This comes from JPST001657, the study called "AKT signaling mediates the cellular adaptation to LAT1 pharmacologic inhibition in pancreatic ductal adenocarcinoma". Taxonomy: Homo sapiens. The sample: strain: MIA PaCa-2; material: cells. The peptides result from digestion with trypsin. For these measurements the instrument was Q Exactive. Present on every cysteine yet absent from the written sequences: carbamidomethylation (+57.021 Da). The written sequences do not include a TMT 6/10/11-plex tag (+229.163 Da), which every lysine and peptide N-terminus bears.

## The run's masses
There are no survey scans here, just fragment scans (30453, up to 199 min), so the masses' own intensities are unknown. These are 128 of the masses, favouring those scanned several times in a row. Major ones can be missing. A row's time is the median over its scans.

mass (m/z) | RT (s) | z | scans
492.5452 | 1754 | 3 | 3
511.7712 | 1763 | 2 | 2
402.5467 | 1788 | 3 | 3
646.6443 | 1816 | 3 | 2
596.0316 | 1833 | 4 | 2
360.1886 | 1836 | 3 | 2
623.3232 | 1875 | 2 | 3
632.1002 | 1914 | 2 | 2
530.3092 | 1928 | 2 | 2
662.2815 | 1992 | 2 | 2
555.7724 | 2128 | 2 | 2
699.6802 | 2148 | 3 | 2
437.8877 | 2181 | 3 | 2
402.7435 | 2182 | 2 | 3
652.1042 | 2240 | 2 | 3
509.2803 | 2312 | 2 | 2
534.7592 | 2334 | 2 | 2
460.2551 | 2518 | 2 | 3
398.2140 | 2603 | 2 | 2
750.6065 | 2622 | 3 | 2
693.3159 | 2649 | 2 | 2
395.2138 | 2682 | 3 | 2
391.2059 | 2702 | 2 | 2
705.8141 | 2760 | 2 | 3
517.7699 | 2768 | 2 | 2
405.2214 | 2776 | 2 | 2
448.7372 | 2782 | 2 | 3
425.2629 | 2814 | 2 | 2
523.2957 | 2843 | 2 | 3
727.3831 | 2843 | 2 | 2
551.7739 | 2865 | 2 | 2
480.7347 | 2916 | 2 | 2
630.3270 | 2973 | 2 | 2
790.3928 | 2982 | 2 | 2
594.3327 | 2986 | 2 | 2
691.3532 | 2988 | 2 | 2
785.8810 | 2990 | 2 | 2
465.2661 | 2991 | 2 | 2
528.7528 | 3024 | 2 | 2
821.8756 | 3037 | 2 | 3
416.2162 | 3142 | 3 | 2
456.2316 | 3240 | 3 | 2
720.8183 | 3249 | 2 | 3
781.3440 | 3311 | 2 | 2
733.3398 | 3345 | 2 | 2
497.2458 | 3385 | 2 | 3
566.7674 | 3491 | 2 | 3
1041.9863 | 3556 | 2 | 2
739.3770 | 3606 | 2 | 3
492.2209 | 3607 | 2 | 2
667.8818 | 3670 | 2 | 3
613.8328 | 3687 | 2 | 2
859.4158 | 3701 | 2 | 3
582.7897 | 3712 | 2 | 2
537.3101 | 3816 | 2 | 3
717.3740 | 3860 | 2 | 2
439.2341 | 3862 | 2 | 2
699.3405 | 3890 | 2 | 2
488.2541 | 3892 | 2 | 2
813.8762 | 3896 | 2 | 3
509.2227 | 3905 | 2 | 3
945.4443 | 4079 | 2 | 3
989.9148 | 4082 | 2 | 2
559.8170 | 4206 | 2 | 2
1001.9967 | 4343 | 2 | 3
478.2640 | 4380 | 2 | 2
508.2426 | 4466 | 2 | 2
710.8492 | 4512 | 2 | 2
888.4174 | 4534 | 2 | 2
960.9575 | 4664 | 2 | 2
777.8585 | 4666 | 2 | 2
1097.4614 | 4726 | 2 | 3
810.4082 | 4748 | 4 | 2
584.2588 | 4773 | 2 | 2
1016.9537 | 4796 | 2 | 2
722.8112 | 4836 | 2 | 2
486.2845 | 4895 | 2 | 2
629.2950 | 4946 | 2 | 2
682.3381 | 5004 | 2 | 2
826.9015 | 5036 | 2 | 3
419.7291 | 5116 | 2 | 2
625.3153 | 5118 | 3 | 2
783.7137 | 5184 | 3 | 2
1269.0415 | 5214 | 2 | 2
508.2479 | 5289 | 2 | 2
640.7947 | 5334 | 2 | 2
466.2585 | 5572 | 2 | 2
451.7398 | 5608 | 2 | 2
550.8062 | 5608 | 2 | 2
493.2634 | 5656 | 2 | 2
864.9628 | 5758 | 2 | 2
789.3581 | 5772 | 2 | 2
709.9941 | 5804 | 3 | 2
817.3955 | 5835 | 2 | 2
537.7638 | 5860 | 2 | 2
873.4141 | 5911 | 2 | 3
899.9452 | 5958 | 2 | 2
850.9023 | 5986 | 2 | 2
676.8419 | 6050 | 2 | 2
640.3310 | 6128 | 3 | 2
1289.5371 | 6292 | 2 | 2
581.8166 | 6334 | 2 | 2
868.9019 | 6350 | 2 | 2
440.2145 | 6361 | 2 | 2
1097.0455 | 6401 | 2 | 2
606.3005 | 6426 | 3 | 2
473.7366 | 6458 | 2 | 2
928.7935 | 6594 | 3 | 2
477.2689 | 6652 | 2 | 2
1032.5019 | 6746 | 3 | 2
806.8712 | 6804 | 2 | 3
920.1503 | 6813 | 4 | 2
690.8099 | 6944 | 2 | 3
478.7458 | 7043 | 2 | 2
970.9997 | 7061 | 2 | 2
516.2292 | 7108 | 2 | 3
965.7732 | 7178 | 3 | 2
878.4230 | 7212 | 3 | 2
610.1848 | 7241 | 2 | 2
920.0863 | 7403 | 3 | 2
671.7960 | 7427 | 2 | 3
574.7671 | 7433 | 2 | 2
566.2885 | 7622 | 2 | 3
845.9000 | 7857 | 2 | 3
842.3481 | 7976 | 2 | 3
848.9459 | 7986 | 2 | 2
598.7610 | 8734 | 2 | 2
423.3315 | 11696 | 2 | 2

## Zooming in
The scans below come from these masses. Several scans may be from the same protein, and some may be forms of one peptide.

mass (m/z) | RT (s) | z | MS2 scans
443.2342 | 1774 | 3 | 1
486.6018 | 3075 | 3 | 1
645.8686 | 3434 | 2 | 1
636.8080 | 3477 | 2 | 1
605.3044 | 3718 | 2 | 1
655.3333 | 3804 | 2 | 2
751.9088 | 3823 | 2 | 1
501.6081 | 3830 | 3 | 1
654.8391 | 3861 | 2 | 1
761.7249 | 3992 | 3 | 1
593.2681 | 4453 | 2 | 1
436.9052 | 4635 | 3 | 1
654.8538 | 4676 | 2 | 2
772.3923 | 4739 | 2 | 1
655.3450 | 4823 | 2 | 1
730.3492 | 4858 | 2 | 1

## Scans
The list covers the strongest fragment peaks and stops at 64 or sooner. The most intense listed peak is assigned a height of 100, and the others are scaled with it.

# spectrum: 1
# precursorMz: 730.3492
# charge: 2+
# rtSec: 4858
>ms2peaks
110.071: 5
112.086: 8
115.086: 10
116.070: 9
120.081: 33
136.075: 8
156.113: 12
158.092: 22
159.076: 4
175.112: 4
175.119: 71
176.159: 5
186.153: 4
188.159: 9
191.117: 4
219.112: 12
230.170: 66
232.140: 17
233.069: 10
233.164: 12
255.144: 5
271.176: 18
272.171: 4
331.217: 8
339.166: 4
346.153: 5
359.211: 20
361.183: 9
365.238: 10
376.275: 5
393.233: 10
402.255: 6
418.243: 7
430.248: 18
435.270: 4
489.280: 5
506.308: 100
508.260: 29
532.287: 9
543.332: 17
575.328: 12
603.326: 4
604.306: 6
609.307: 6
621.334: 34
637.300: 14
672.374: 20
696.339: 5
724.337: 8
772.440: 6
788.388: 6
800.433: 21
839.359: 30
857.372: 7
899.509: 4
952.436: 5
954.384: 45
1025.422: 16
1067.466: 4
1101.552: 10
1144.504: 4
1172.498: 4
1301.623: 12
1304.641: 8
Call: YDESDN(+0.98)AFIR
Assignment confidence: secure, 99%
Other contenders: none
Marked peaks:
112.086 → R-17 immonium
120.081 → F immonium
136.075 → Y immonium
158.092 → y1-17
175.119 → y1
191.117 → AF-28 internal
219.112 → AF internal
230.170 → cleaved tag
271.176 → y2-17
365.238 → a1
393.233 → b1
418.243 → y3-17
435.270 → y3
489.280 → y4-17
506.308 → y4
508.260 → b2
604.306 → y5-17
609.307 → a3
621.334 → y5
637.300 → b3
696.339 → a4
724.337 → b4
839.359 → b5
952.436 → y8
954.384 → b6
1025.422 → b7
1067.466 → y9
1144.504 → a8
1172.498 → b8

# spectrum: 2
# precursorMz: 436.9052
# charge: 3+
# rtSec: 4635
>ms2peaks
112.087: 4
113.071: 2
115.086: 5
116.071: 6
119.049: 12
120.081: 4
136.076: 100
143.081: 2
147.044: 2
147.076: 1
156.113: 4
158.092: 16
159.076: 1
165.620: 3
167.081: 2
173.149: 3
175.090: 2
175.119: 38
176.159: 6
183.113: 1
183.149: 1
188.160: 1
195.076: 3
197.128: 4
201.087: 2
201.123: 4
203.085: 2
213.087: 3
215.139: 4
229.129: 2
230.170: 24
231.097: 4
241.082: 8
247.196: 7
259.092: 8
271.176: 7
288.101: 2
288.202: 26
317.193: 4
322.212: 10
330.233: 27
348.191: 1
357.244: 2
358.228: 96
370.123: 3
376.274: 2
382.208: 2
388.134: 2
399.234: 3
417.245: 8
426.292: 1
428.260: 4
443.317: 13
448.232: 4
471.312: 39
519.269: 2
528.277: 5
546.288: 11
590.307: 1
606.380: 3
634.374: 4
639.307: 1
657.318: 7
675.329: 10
Call: QLYEEEIR
Assignment confidence: secure, 99%
Other contenders: none
Marked peaks:
112.087 → R-17 immonium
136.076 → Y immonium
158.092 → y1-17
175.119 → y1
230.170 → cleaved tag
231.097 → EE-28 internal
241.082 → EE-18 internal
259.092 → EE internal
271.176 → y2-17
288.202 → y2
330.233 → a1
358.228 → b1
370.123 → EEE-18 internal
388.134 → EEE internal
399.234 → y3-18
417.245 → y3
443.317 → a2
471.312 → b2
528.277 → y4-18
546.288 → y4
606.380 → a3
634.374 → b3
657.318 → y5-18
675.329 → y5

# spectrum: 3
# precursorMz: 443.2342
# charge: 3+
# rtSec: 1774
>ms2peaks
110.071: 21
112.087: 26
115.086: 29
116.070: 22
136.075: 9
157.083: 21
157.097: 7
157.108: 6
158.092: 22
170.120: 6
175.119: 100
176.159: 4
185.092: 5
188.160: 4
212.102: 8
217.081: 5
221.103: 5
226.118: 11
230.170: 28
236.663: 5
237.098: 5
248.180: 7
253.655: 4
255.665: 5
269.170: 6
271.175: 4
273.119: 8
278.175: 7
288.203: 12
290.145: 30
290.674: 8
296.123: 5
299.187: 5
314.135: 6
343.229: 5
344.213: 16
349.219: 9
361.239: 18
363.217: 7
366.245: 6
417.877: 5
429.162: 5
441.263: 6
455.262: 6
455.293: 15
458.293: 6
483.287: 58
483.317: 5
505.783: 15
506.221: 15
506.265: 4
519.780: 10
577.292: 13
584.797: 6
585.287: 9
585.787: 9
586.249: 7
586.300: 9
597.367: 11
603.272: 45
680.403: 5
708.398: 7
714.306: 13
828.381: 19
Call: NRPQPSEDR
Assignment confidence: secure, 99%
Other contenders: none
Marked peaks:
112.087 → R-17 immonium
157.097 → PS-28 internal
157.108 → y1-18
158.092 → y1-17
175.119 → y1
185.092 → PS internal
217.081 → SE internal
226.118 → PQ internal
230.170 → cleaved tag
273.119 → y2-17
290.145 → y2
290.674 → b3-17^2
296.123 → PSE-18 internal
299.187 → b3^2
314.135 → PSE internal
344.213 → b1
363.217 → b4^2
429.162 → PSED internal
455.262 → b6^2
483.287 → b2-17
506.221 → y4
519.780 → b7^2
577.292 → b8^2
586.249 → y5-17
597.367 → b3
603.272 → y5
708.398 → b4-17
714.306 → y6-17
828.381 → y7

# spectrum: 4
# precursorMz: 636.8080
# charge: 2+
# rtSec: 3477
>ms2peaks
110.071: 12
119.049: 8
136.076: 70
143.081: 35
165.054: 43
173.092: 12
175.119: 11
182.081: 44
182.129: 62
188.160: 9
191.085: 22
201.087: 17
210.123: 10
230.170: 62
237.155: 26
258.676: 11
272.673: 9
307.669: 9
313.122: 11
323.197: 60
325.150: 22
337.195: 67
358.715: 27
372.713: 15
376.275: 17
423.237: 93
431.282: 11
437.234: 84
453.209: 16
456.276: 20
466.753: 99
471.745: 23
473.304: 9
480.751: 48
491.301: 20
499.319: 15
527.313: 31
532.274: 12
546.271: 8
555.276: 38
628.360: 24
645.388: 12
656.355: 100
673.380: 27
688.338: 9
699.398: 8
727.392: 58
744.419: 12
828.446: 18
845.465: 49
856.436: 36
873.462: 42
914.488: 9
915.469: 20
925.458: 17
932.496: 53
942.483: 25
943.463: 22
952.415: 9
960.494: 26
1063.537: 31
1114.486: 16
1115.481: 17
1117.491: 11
Call: SRAEAESMY
Assignment confidence: secure, 99%
Other contenders: none
Marked peaks:
136.076 → Y immonium
173.092 → AE-28 internal
182.081 → y1
201.087 → AE internal
230.170 → cleaved tag
313.122 → y2
337.195 → b4^2
372.713 → b5^2
437.234 → b6^2
456.276 → b2-17
471.745 → b7-18^2
473.304 → b2
480.751 → b7^2
527.313 → b3-17
546.271 → b8^2
645.388 → a4
656.355 → b4-17
673.380 → b4
727.392 → b5-17
744.419 → b5
845.465 → a6
856.436 → b6-17
873.462 → b6
932.496 → a7
942.483 → b7-18
943.463 → b7-17
960.494 → b7

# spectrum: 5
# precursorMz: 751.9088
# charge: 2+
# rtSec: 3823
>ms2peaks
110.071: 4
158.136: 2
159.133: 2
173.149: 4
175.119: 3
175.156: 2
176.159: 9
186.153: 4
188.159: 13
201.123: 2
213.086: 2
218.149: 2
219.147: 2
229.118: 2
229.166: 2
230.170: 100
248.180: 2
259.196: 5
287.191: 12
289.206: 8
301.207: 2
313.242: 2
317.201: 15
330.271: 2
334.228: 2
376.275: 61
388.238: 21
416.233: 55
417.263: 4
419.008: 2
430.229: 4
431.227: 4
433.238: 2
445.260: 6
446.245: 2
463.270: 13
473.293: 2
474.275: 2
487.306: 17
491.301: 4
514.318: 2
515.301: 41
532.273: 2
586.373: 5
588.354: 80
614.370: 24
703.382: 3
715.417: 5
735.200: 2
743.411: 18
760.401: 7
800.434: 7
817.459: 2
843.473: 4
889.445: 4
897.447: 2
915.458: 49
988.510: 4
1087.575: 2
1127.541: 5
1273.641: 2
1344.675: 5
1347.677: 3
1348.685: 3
Call: GEVVEGDPDK
Assignment confidence: secure, 99%
Other contenders: none
Marked peaks:
201.123 → EV-28 internal
213.086 → DP internal
229.118 → EV internal
230.170 → cleaved tag
259.196 → a1
287.191 → b1
376.275 → y1
388.238 → a2
416.233 → b2
473.293 → y2-18
474.275 → y2-17
487.306 → a3
491.301 → y2
515.301 → b3
586.373 → a4
588.354 → y3
614.370 → b4
703.382 → y4
715.417 → a5
743.411 → b5
760.401 → y5
800.434 → b6
889.445 → y6
897.447 → b7-18
915.458 → b7
988.510 → y7
1087.575 → y8
1127.541 → b9

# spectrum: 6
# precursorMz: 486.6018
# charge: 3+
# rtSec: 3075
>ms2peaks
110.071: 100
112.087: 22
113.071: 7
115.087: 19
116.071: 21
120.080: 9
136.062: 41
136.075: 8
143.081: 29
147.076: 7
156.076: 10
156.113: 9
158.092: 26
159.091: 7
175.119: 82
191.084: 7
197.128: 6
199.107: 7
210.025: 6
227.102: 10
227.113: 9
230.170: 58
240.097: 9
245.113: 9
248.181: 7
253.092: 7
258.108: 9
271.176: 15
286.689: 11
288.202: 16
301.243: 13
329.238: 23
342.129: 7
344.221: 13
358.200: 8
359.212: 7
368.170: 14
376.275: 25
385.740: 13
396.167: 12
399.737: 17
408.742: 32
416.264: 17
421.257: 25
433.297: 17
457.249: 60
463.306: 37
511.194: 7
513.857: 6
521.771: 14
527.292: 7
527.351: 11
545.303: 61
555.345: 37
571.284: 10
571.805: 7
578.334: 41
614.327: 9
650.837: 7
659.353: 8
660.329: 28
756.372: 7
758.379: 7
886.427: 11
Call: VSRPEN(+0.98)EQLR
Assignment confidence: secure, 99%
Other contenders: none
Marked peaks:
112.087 → R-17 immonium
158.092 → y1-17
175.119 → y1
230.170 → cleaved tag
271.176 → y2-17
286.689 → b3^2
288.202 → y2
301.243 → a1
329.238 → b1
342.129 → PEN(+0.98) internal
399.737 → b5^2
457.249 → b6^2
521.771 → b7^2
527.292 → y4-18
545.303 → y4
555.345 → b3-17
660.329 → y5
886.427 → y7

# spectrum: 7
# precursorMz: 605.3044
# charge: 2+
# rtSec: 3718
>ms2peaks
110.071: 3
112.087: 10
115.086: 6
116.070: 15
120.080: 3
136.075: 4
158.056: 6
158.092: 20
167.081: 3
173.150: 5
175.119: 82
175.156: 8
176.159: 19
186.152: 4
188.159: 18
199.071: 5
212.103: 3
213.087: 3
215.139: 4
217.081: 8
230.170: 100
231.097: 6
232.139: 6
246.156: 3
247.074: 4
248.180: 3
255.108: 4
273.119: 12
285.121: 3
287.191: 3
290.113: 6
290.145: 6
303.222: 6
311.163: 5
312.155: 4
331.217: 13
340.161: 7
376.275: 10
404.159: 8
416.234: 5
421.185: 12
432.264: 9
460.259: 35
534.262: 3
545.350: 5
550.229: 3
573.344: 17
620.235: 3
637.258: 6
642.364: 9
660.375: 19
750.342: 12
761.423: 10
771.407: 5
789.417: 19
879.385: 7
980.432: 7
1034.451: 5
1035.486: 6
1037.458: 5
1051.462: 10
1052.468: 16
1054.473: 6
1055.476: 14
Call: TEISEMN(+0.98)R
Assignment confidence: secure, 99%
Other contenders: none
Marked peaks:
112.087 → R-17 immonium
158.092 → y1-17
175.119 → y1
199.071 → SE-18 internal
217.081 → SE internal
230.170 → cleaved tag
247.074 → MN(+0.98) internal
273.119 → y2-17
290.145 → y2
303.222 → a1
331.217 → b1
404.159 → y3-17
421.185 → y3
432.264 → a2
460.259 → b2
545.350 → a3
550.229 → y4
573.344 → b3
620.235 → y5-17
637.258 → y5
642.364 → b4-18
660.375 → b4
750.342 → y6
761.423 → a5
771.407 → b5-18
789.417 → b5
879.385 → y7
1035.486 → b7

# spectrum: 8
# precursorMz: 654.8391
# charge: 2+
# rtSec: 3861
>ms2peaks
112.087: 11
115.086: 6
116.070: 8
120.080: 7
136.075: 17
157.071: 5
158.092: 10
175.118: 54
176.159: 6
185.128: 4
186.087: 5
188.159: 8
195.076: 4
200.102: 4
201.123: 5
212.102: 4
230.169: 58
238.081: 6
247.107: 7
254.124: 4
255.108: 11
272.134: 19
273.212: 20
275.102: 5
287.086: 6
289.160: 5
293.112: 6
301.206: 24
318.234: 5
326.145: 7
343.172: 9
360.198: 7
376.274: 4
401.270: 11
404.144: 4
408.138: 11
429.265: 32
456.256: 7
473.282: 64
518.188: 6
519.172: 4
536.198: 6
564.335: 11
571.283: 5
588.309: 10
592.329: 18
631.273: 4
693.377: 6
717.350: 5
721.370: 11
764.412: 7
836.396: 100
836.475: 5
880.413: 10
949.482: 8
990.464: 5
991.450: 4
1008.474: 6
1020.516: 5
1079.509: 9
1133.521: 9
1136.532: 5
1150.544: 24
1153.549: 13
Call: AQYEDIANR
Assignment confidence: secure, 99%
Other contenders: none
Marked peaks:
112.087 → R-17 immonium
136.075 → Y immonium
158.092 → y1-17
175.118 → y1
185.128 → IA internal
186.087 → AN internal
230.169 → cleaved tag
272.134 → y2-17
273.212 → a1
275.102 → YE-18 internal
289.160 → y2
293.112 → YE internal
301.206 → b1
343.172 → y3-17
360.198 → y3
401.270 → a2
408.138 → YED internal
429.265 → b2
456.256 → y4-17
473.282 → y4
536.198 → QYED internal
564.335 → a3
571.283 → y5-17
588.309 → y5
592.329 → b3
693.377 → a4
717.350 → y6
721.370 → b4
836.396 → b5
880.413 → y7
949.482 → b6
990.464 → y8-18
991.450 → y8-17
1008.474 → y8
1020.516 → b7

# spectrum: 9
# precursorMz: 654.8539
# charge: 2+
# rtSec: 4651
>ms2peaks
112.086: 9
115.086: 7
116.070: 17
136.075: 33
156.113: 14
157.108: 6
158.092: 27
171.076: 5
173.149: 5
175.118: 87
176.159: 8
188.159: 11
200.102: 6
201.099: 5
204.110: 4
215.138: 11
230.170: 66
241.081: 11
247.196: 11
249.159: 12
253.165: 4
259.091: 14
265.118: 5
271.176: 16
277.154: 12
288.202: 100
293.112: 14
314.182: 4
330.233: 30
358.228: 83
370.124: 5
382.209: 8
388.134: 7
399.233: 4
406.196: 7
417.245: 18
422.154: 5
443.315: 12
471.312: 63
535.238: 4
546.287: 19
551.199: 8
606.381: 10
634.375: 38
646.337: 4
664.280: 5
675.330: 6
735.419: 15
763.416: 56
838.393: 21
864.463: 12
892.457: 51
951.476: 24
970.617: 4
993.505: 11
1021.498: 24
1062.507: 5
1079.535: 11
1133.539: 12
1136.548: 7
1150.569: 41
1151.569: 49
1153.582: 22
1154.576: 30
Same neutral mass as scan 2, at another charge and at about the same time. Shared peaks include scan 2's b1, b2, b3, y1, y2, y3, y4 and y5.
Call: QLYEEEIR
Assignment confidence: secure, 99%
Other contenders: none
Marked peaks:
112.086 → R-17 immonium
136.075 → Y immonium
157.108 → y1-18
158.092 → y1-17
175.118 → y1
230.170 → cleaved tag
241.081 → EE-18 internal
249.159 → LY-28 internal
259.091 → EE internal
265.118 → YE-28 internal
271.176 → y2-17
277.154 → LY internal
288.202 → y2
293.112 → YE internal
330.233 → a1
358.228 → b1
370.124 → EEE-18 internal
388.134 → EEE internal
399.233 → y3-18
406.196 → LYE internal
417.245 → y3
422.154 → YEE internal
443.315 → a2
471.312 → b2
535.238 → LYEE internal
546.287 → y4
551.199 → YEEE internal
606.381 → a3
634.375 → b3
646.337 → p-17^2
675.330 → y5
735.419 → a4
763.416 → b4
838.393 → y6
864.463 → a5
892.457 → b5
951.476 → y7
993.505 → a6
1021.498 → b6

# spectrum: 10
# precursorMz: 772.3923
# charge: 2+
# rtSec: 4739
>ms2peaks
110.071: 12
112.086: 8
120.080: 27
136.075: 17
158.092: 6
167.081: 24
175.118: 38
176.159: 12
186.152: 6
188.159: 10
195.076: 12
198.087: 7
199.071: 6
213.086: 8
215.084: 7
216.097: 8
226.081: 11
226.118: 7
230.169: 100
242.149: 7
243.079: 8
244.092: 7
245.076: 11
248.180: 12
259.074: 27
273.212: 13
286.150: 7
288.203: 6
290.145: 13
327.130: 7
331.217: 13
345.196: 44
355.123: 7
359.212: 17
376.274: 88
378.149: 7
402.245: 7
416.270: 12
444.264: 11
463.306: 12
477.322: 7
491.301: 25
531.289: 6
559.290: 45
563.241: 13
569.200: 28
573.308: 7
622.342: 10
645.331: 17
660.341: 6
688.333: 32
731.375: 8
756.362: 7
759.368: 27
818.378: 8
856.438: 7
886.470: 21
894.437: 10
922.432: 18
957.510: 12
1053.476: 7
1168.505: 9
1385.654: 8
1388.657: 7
Call: DVDEAYMN(+0.98)K
Assignment confidence: secure, 99%
Other contenders: none
Marked peaks:
136.075 → Y immonium
230.169 → cleaved tag
345.196 → b1
376.274 → y1
416.270 → a2
444.264 → b2
491.301 → y2
559.290 → b3
622.342 → y3
660.341 → a4
688.333 → b4
731.375 → a5
759.368 → b5
856.438 → y5
894.437 → a6
922.432 → b6
1053.476 → b7
1168.505 → b8

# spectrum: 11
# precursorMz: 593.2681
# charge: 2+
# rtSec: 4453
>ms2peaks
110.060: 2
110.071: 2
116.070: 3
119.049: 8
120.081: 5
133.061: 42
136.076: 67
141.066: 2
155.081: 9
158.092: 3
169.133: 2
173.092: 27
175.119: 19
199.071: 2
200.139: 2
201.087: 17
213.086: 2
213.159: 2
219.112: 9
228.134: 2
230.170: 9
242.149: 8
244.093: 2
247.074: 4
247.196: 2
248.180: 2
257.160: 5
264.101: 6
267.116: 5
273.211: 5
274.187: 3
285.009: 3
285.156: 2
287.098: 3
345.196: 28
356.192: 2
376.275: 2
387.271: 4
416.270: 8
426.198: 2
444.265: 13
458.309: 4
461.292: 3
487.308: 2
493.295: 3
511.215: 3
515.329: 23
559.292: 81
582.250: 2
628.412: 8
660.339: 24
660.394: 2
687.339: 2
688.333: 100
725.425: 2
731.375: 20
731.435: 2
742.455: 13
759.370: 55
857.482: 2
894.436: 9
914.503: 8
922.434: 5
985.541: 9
Compared with scan 10, this peptide measures about 358.25 Da lighter. The peaks in common include scan 10's b1, b2, b3, b4, b5 and b6. Moved by the same mass: scan 10's y3 to 264.101 (y2 here).
Call: DVDEAYMN
Assignment confidence: secure, 99%
Other contenders: none
Marked peaks:
133.061 → y1
136.076 → Y immonium
173.092 → EA-28 internal
201.087 → EA internal
230.170 → cleaved tag
247.074 → y2-17
264.101 → y2
345.196 → b1
416.270 → a2
444.265 → b2
559.292 → b3
660.339 → a4
688.333 → b4
731.375 → a5
759.370 → b5
894.436 → a6
922.434 → b6

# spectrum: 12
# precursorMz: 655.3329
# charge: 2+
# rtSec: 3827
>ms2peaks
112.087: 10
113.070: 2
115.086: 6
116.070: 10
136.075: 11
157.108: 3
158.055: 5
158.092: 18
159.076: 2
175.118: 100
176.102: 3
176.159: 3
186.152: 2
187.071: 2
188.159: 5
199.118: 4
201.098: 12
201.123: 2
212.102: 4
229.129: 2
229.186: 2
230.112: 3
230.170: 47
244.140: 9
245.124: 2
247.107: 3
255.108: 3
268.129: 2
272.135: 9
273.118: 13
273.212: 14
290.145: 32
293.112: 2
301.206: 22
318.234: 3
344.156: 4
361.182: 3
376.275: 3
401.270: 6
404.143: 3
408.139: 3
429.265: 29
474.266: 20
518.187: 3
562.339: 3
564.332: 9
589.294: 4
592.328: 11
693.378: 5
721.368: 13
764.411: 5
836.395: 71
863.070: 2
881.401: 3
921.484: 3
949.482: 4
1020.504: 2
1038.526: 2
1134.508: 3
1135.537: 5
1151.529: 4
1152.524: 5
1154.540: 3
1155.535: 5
Relative to scan 8, this peptide measures about 0.99 Da heavier. Shared peaks include scan 8's b1, b2, b3, b4, b5, b6 and y1. Shifted by that mass: scan 8's y2 to 290.145, y3 to 361.182, y4 to 474.266, y5 to 589.294, y7 to 881.401.
Call: AQYEDIAN(+0.98)R
Assignment confidence: secure, 99%
Other contenders: none
Marked peaks:
112.087 → R-17 immonium
136.075 → Y immonium
157.108 → y1-18
158.092 → y1-17
159.076 → AN(+0.98)-28 internal
175.118 → y1
187.071 → AN(+0.98) internal
230.170 → cleaved tag
272.135 → y2-18
273.118 → y2-17
273.212 → a1
290.145 → y2
293.112 → YE internal
301.206 → b1
344.156 → y3-17
361.182 → y3
401.270 → a2
408.139 → YED internal
429.265 → b2
474.266 → y4
564.332 → a3
589.294 → y5
592.328 → b3
693.378 → a4
721.368 → b4
836.395 → b5
881.401 → y7
921.484 → a6
949.482 → b6
1135.537 → b8

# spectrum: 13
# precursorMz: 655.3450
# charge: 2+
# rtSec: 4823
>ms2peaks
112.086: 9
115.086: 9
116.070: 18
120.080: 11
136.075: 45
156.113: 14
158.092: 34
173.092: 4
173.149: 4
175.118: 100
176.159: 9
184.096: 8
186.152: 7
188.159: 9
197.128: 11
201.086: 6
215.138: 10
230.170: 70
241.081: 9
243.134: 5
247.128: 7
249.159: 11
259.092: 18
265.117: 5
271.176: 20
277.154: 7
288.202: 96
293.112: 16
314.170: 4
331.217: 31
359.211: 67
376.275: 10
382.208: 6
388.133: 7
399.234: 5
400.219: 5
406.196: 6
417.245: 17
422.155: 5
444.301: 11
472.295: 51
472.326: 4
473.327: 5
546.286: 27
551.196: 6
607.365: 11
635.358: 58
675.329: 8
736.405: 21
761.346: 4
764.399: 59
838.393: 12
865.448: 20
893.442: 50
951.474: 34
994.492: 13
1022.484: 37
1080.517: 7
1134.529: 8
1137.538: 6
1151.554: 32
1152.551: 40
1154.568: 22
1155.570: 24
Compared with scan 2, this peptide measures about 0.98 Da heavier. Shared peaks include scan 2's y1, y2, y3, y4 and y5. Shifted by that mass: that scan's b1 to 359.211, b2 to 472.295, b3 to 635.358.
Call: Q(+0.98)LYEEEIR
Assignment confidence: secure, 99%
Other contenders: none
Marked peaks:
112.086 → R-17 immonium
136.075 → Y immonium
158.092 → y1-17
175.118 → y1
215.138 → EI-28 internal
230.170 → cleaved tag
241.081 → EE-18 internal
243.134 → EI internal
249.159 → LY-28 internal
259.092 → EE internal
265.117 → YE-28 internal
271.176 → y2-17
277.154 → LY internal
288.202 → y2
293.112 → YE internal
331.217 → a1
359.211 → b1
388.133 → EEE internal
399.234 → y3-18
400.219 → y3-17
406.196 → LYE internal
417.245 → y3
422.155 → YEE internal
444.301 → a2
472.295 → b2
546.286 → y4
551.196 → YEEE internal
607.365 → a3
635.358 → b3
675.329 → y5
736.405 → a4
764.399 → b4
838.393 → y6
865.448 → a5
893.442 → b5
951.474 → y7
994.492 → a6
1022.484 → b6

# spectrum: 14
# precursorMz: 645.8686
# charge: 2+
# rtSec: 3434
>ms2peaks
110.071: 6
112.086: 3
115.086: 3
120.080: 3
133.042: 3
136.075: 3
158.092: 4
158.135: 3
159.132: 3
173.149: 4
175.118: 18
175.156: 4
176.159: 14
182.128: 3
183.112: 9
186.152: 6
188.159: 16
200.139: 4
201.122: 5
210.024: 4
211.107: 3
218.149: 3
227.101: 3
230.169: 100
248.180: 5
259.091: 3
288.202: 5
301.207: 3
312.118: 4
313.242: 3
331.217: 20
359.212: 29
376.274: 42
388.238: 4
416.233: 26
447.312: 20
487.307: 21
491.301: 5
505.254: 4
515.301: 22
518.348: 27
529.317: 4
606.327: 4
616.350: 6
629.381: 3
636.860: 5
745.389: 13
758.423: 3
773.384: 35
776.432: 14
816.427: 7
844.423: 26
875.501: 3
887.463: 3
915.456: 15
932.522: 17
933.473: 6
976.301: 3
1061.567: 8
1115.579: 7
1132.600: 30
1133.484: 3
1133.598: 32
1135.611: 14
Call: EGVEEAAK
Assignment confidence: secure, 99%
Other contenders: none
Marked peaks:
230.169 → cleaved tag
259.091 → EE internal
331.217 → a1
359.212 → b1
376.274 → y1
388.238 → a2
416.233 → b2
447.312 → y2
487.307 → a3
515.301 → b3
518.348 → y3
629.381 → y4-18
636.860 → p-18^2
745.389 → a5
758.423 → y5-18
773.384 → b5
776.432 → y5
816.427 → a6
844.423 → b6
875.501 → y6
887.463 → a7
915.456 → b7
932.522 → y7

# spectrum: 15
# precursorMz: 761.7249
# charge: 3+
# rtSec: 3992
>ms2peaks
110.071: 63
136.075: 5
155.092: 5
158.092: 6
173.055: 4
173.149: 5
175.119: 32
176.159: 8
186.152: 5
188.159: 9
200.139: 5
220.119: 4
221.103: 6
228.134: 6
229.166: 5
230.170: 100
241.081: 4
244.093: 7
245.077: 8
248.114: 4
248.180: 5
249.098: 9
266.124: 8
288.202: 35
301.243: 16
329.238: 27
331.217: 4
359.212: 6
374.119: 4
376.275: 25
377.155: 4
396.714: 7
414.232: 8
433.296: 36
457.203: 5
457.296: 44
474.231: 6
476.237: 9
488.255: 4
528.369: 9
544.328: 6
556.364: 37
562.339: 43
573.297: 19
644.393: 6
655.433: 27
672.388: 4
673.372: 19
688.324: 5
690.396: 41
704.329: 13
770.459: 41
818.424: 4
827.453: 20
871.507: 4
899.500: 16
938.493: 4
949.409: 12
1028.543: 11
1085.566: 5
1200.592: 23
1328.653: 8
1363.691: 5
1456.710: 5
Call: VQVVDEEGDQQHQEGK
Assignment confidence: secure, 99%
Other contenders: none
Marked peaks:
110.071 → H immonium
173.055 → GD internal
200.139 → QV-28 internal
228.134 → QV internal
230.170 → cleaved tag
244.093 → DQ internal
245.077 → DE internal
266.124 → QH internal
301.243 → a1
329.238 → b1
374.119 → DEE internal
376.275 → y1
414.232 → y5^2
433.296 → y2
457.296 → b2
528.369 → a3
544.328 → y3-18
556.364 → b3
562.339 → y3
655.433 → b4
672.388 → y4-18
673.372 → y4-17
690.396 → y4
770.459 → b5
827.453 → y5
871.507 → a6
899.500 → b6
938.493 → y6-17
1028.543 → b7
1085.566 → b8
1200.592 → b9
1328.653 → b10
1456.710 → b11

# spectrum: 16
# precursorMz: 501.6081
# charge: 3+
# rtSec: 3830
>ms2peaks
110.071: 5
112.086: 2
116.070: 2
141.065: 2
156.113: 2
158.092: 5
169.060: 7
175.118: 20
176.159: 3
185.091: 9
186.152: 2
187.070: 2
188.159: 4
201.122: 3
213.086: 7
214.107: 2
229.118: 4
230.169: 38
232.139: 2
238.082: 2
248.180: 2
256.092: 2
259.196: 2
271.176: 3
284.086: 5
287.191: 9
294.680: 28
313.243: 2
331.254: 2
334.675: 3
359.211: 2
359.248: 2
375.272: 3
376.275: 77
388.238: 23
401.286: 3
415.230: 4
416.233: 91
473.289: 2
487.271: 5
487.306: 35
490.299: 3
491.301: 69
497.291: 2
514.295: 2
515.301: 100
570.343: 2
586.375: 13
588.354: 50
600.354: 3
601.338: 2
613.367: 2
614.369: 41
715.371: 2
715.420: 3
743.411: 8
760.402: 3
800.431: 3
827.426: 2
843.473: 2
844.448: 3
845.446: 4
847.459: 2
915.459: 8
The same neutral mass as scan 5, at another charge and at about the same time. Recurring here: scan 5's b4, b5, b6, b7, y1, y2, y3 and y5.
Call: GEVVEGDPDK
Assignment confidence: secure, 99%
Other contenders: none
Marked peaks:
169.060 → EG-18 internal
185.091 → DP-28 internal
187.070 → EG internal
201.122 → EV-28 internal
213.086 → DP internal
229.118 → EV internal
230.169 → cleaved tag
259.196 → a1
287.191 → b1
294.680 → y3^2
359.248 → y1-17
376.275 → y1
388.238 → a2
416.233 → b2
473.289 → y2-18
487.306 → a3
491.301 → y2
497.291 → b3-18
515.301 → b3
570.343 → y3-18
586.375 → a4
588.354 → y3
614.369 → b4
715.420 → a5
743.411 → b5
760.402 → y5
800.431 → b6
915.459 → b7

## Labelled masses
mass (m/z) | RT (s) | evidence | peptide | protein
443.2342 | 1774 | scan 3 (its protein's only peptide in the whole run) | NRPQPSEDR | MTMR14 (rests on one peptide)
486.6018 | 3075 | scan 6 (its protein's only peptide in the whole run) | VSRPEN(+0.98)EQLR | LSM14A (rests on one peptide)
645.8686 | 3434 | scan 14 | EGVEEAAK | TIMM44
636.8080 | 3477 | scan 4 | SRAEAESMY | KRT8 (or a close relative)
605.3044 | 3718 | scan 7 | TEISEMN(+0.98)R | KRT8 (or a close relative)
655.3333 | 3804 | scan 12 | AQYEDIAN(+0.98)R | KRT8 (or a close relative)
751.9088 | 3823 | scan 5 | GEVVEGDPDK | TIMM44
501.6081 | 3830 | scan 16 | GEVVEGDPDK | TIMM44
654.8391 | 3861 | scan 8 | AQYEDIANR | KRT8 (or a close relative)
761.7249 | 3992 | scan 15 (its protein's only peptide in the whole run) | VQVVDEEGDQQHQEGK | SP3 (rests on one peptide)
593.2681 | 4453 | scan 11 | DVDEAYMN | KRT8 (or a close relative)
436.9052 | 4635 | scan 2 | QLYEEEIR | KRT8 (or a close relative)
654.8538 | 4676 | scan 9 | QLYEEEIR | KRT8 (or a close relative)
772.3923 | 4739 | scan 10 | DVDEAYMN(+0.98)K | KRT8 (or a close relative)
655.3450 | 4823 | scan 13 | Q(+0.98)LYEEEIR | KRT8 (or a close relative)
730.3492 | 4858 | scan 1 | YDESDN(+0.98)AFIR | TIMM44

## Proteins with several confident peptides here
- Scans 1, 5, 14 and 16: 3 peptides of Mitochondrial import inner membrane translocase subunit TIM44 (TIMM44, O43615). These scans cover residues 147-154, 265-274 and 406-415 of its 452 residues.
- Scans 2, 4, 7, 8, 9, 10, 11, 12 and 13: 6 peptides of Keratin, type II cytoskeletal 8 (KRT8, P05787). These scans cover residues 199-207, 226-233, 265-282 and 305-312 of its 483 residues. 1 of the peptides could also come from a close relative.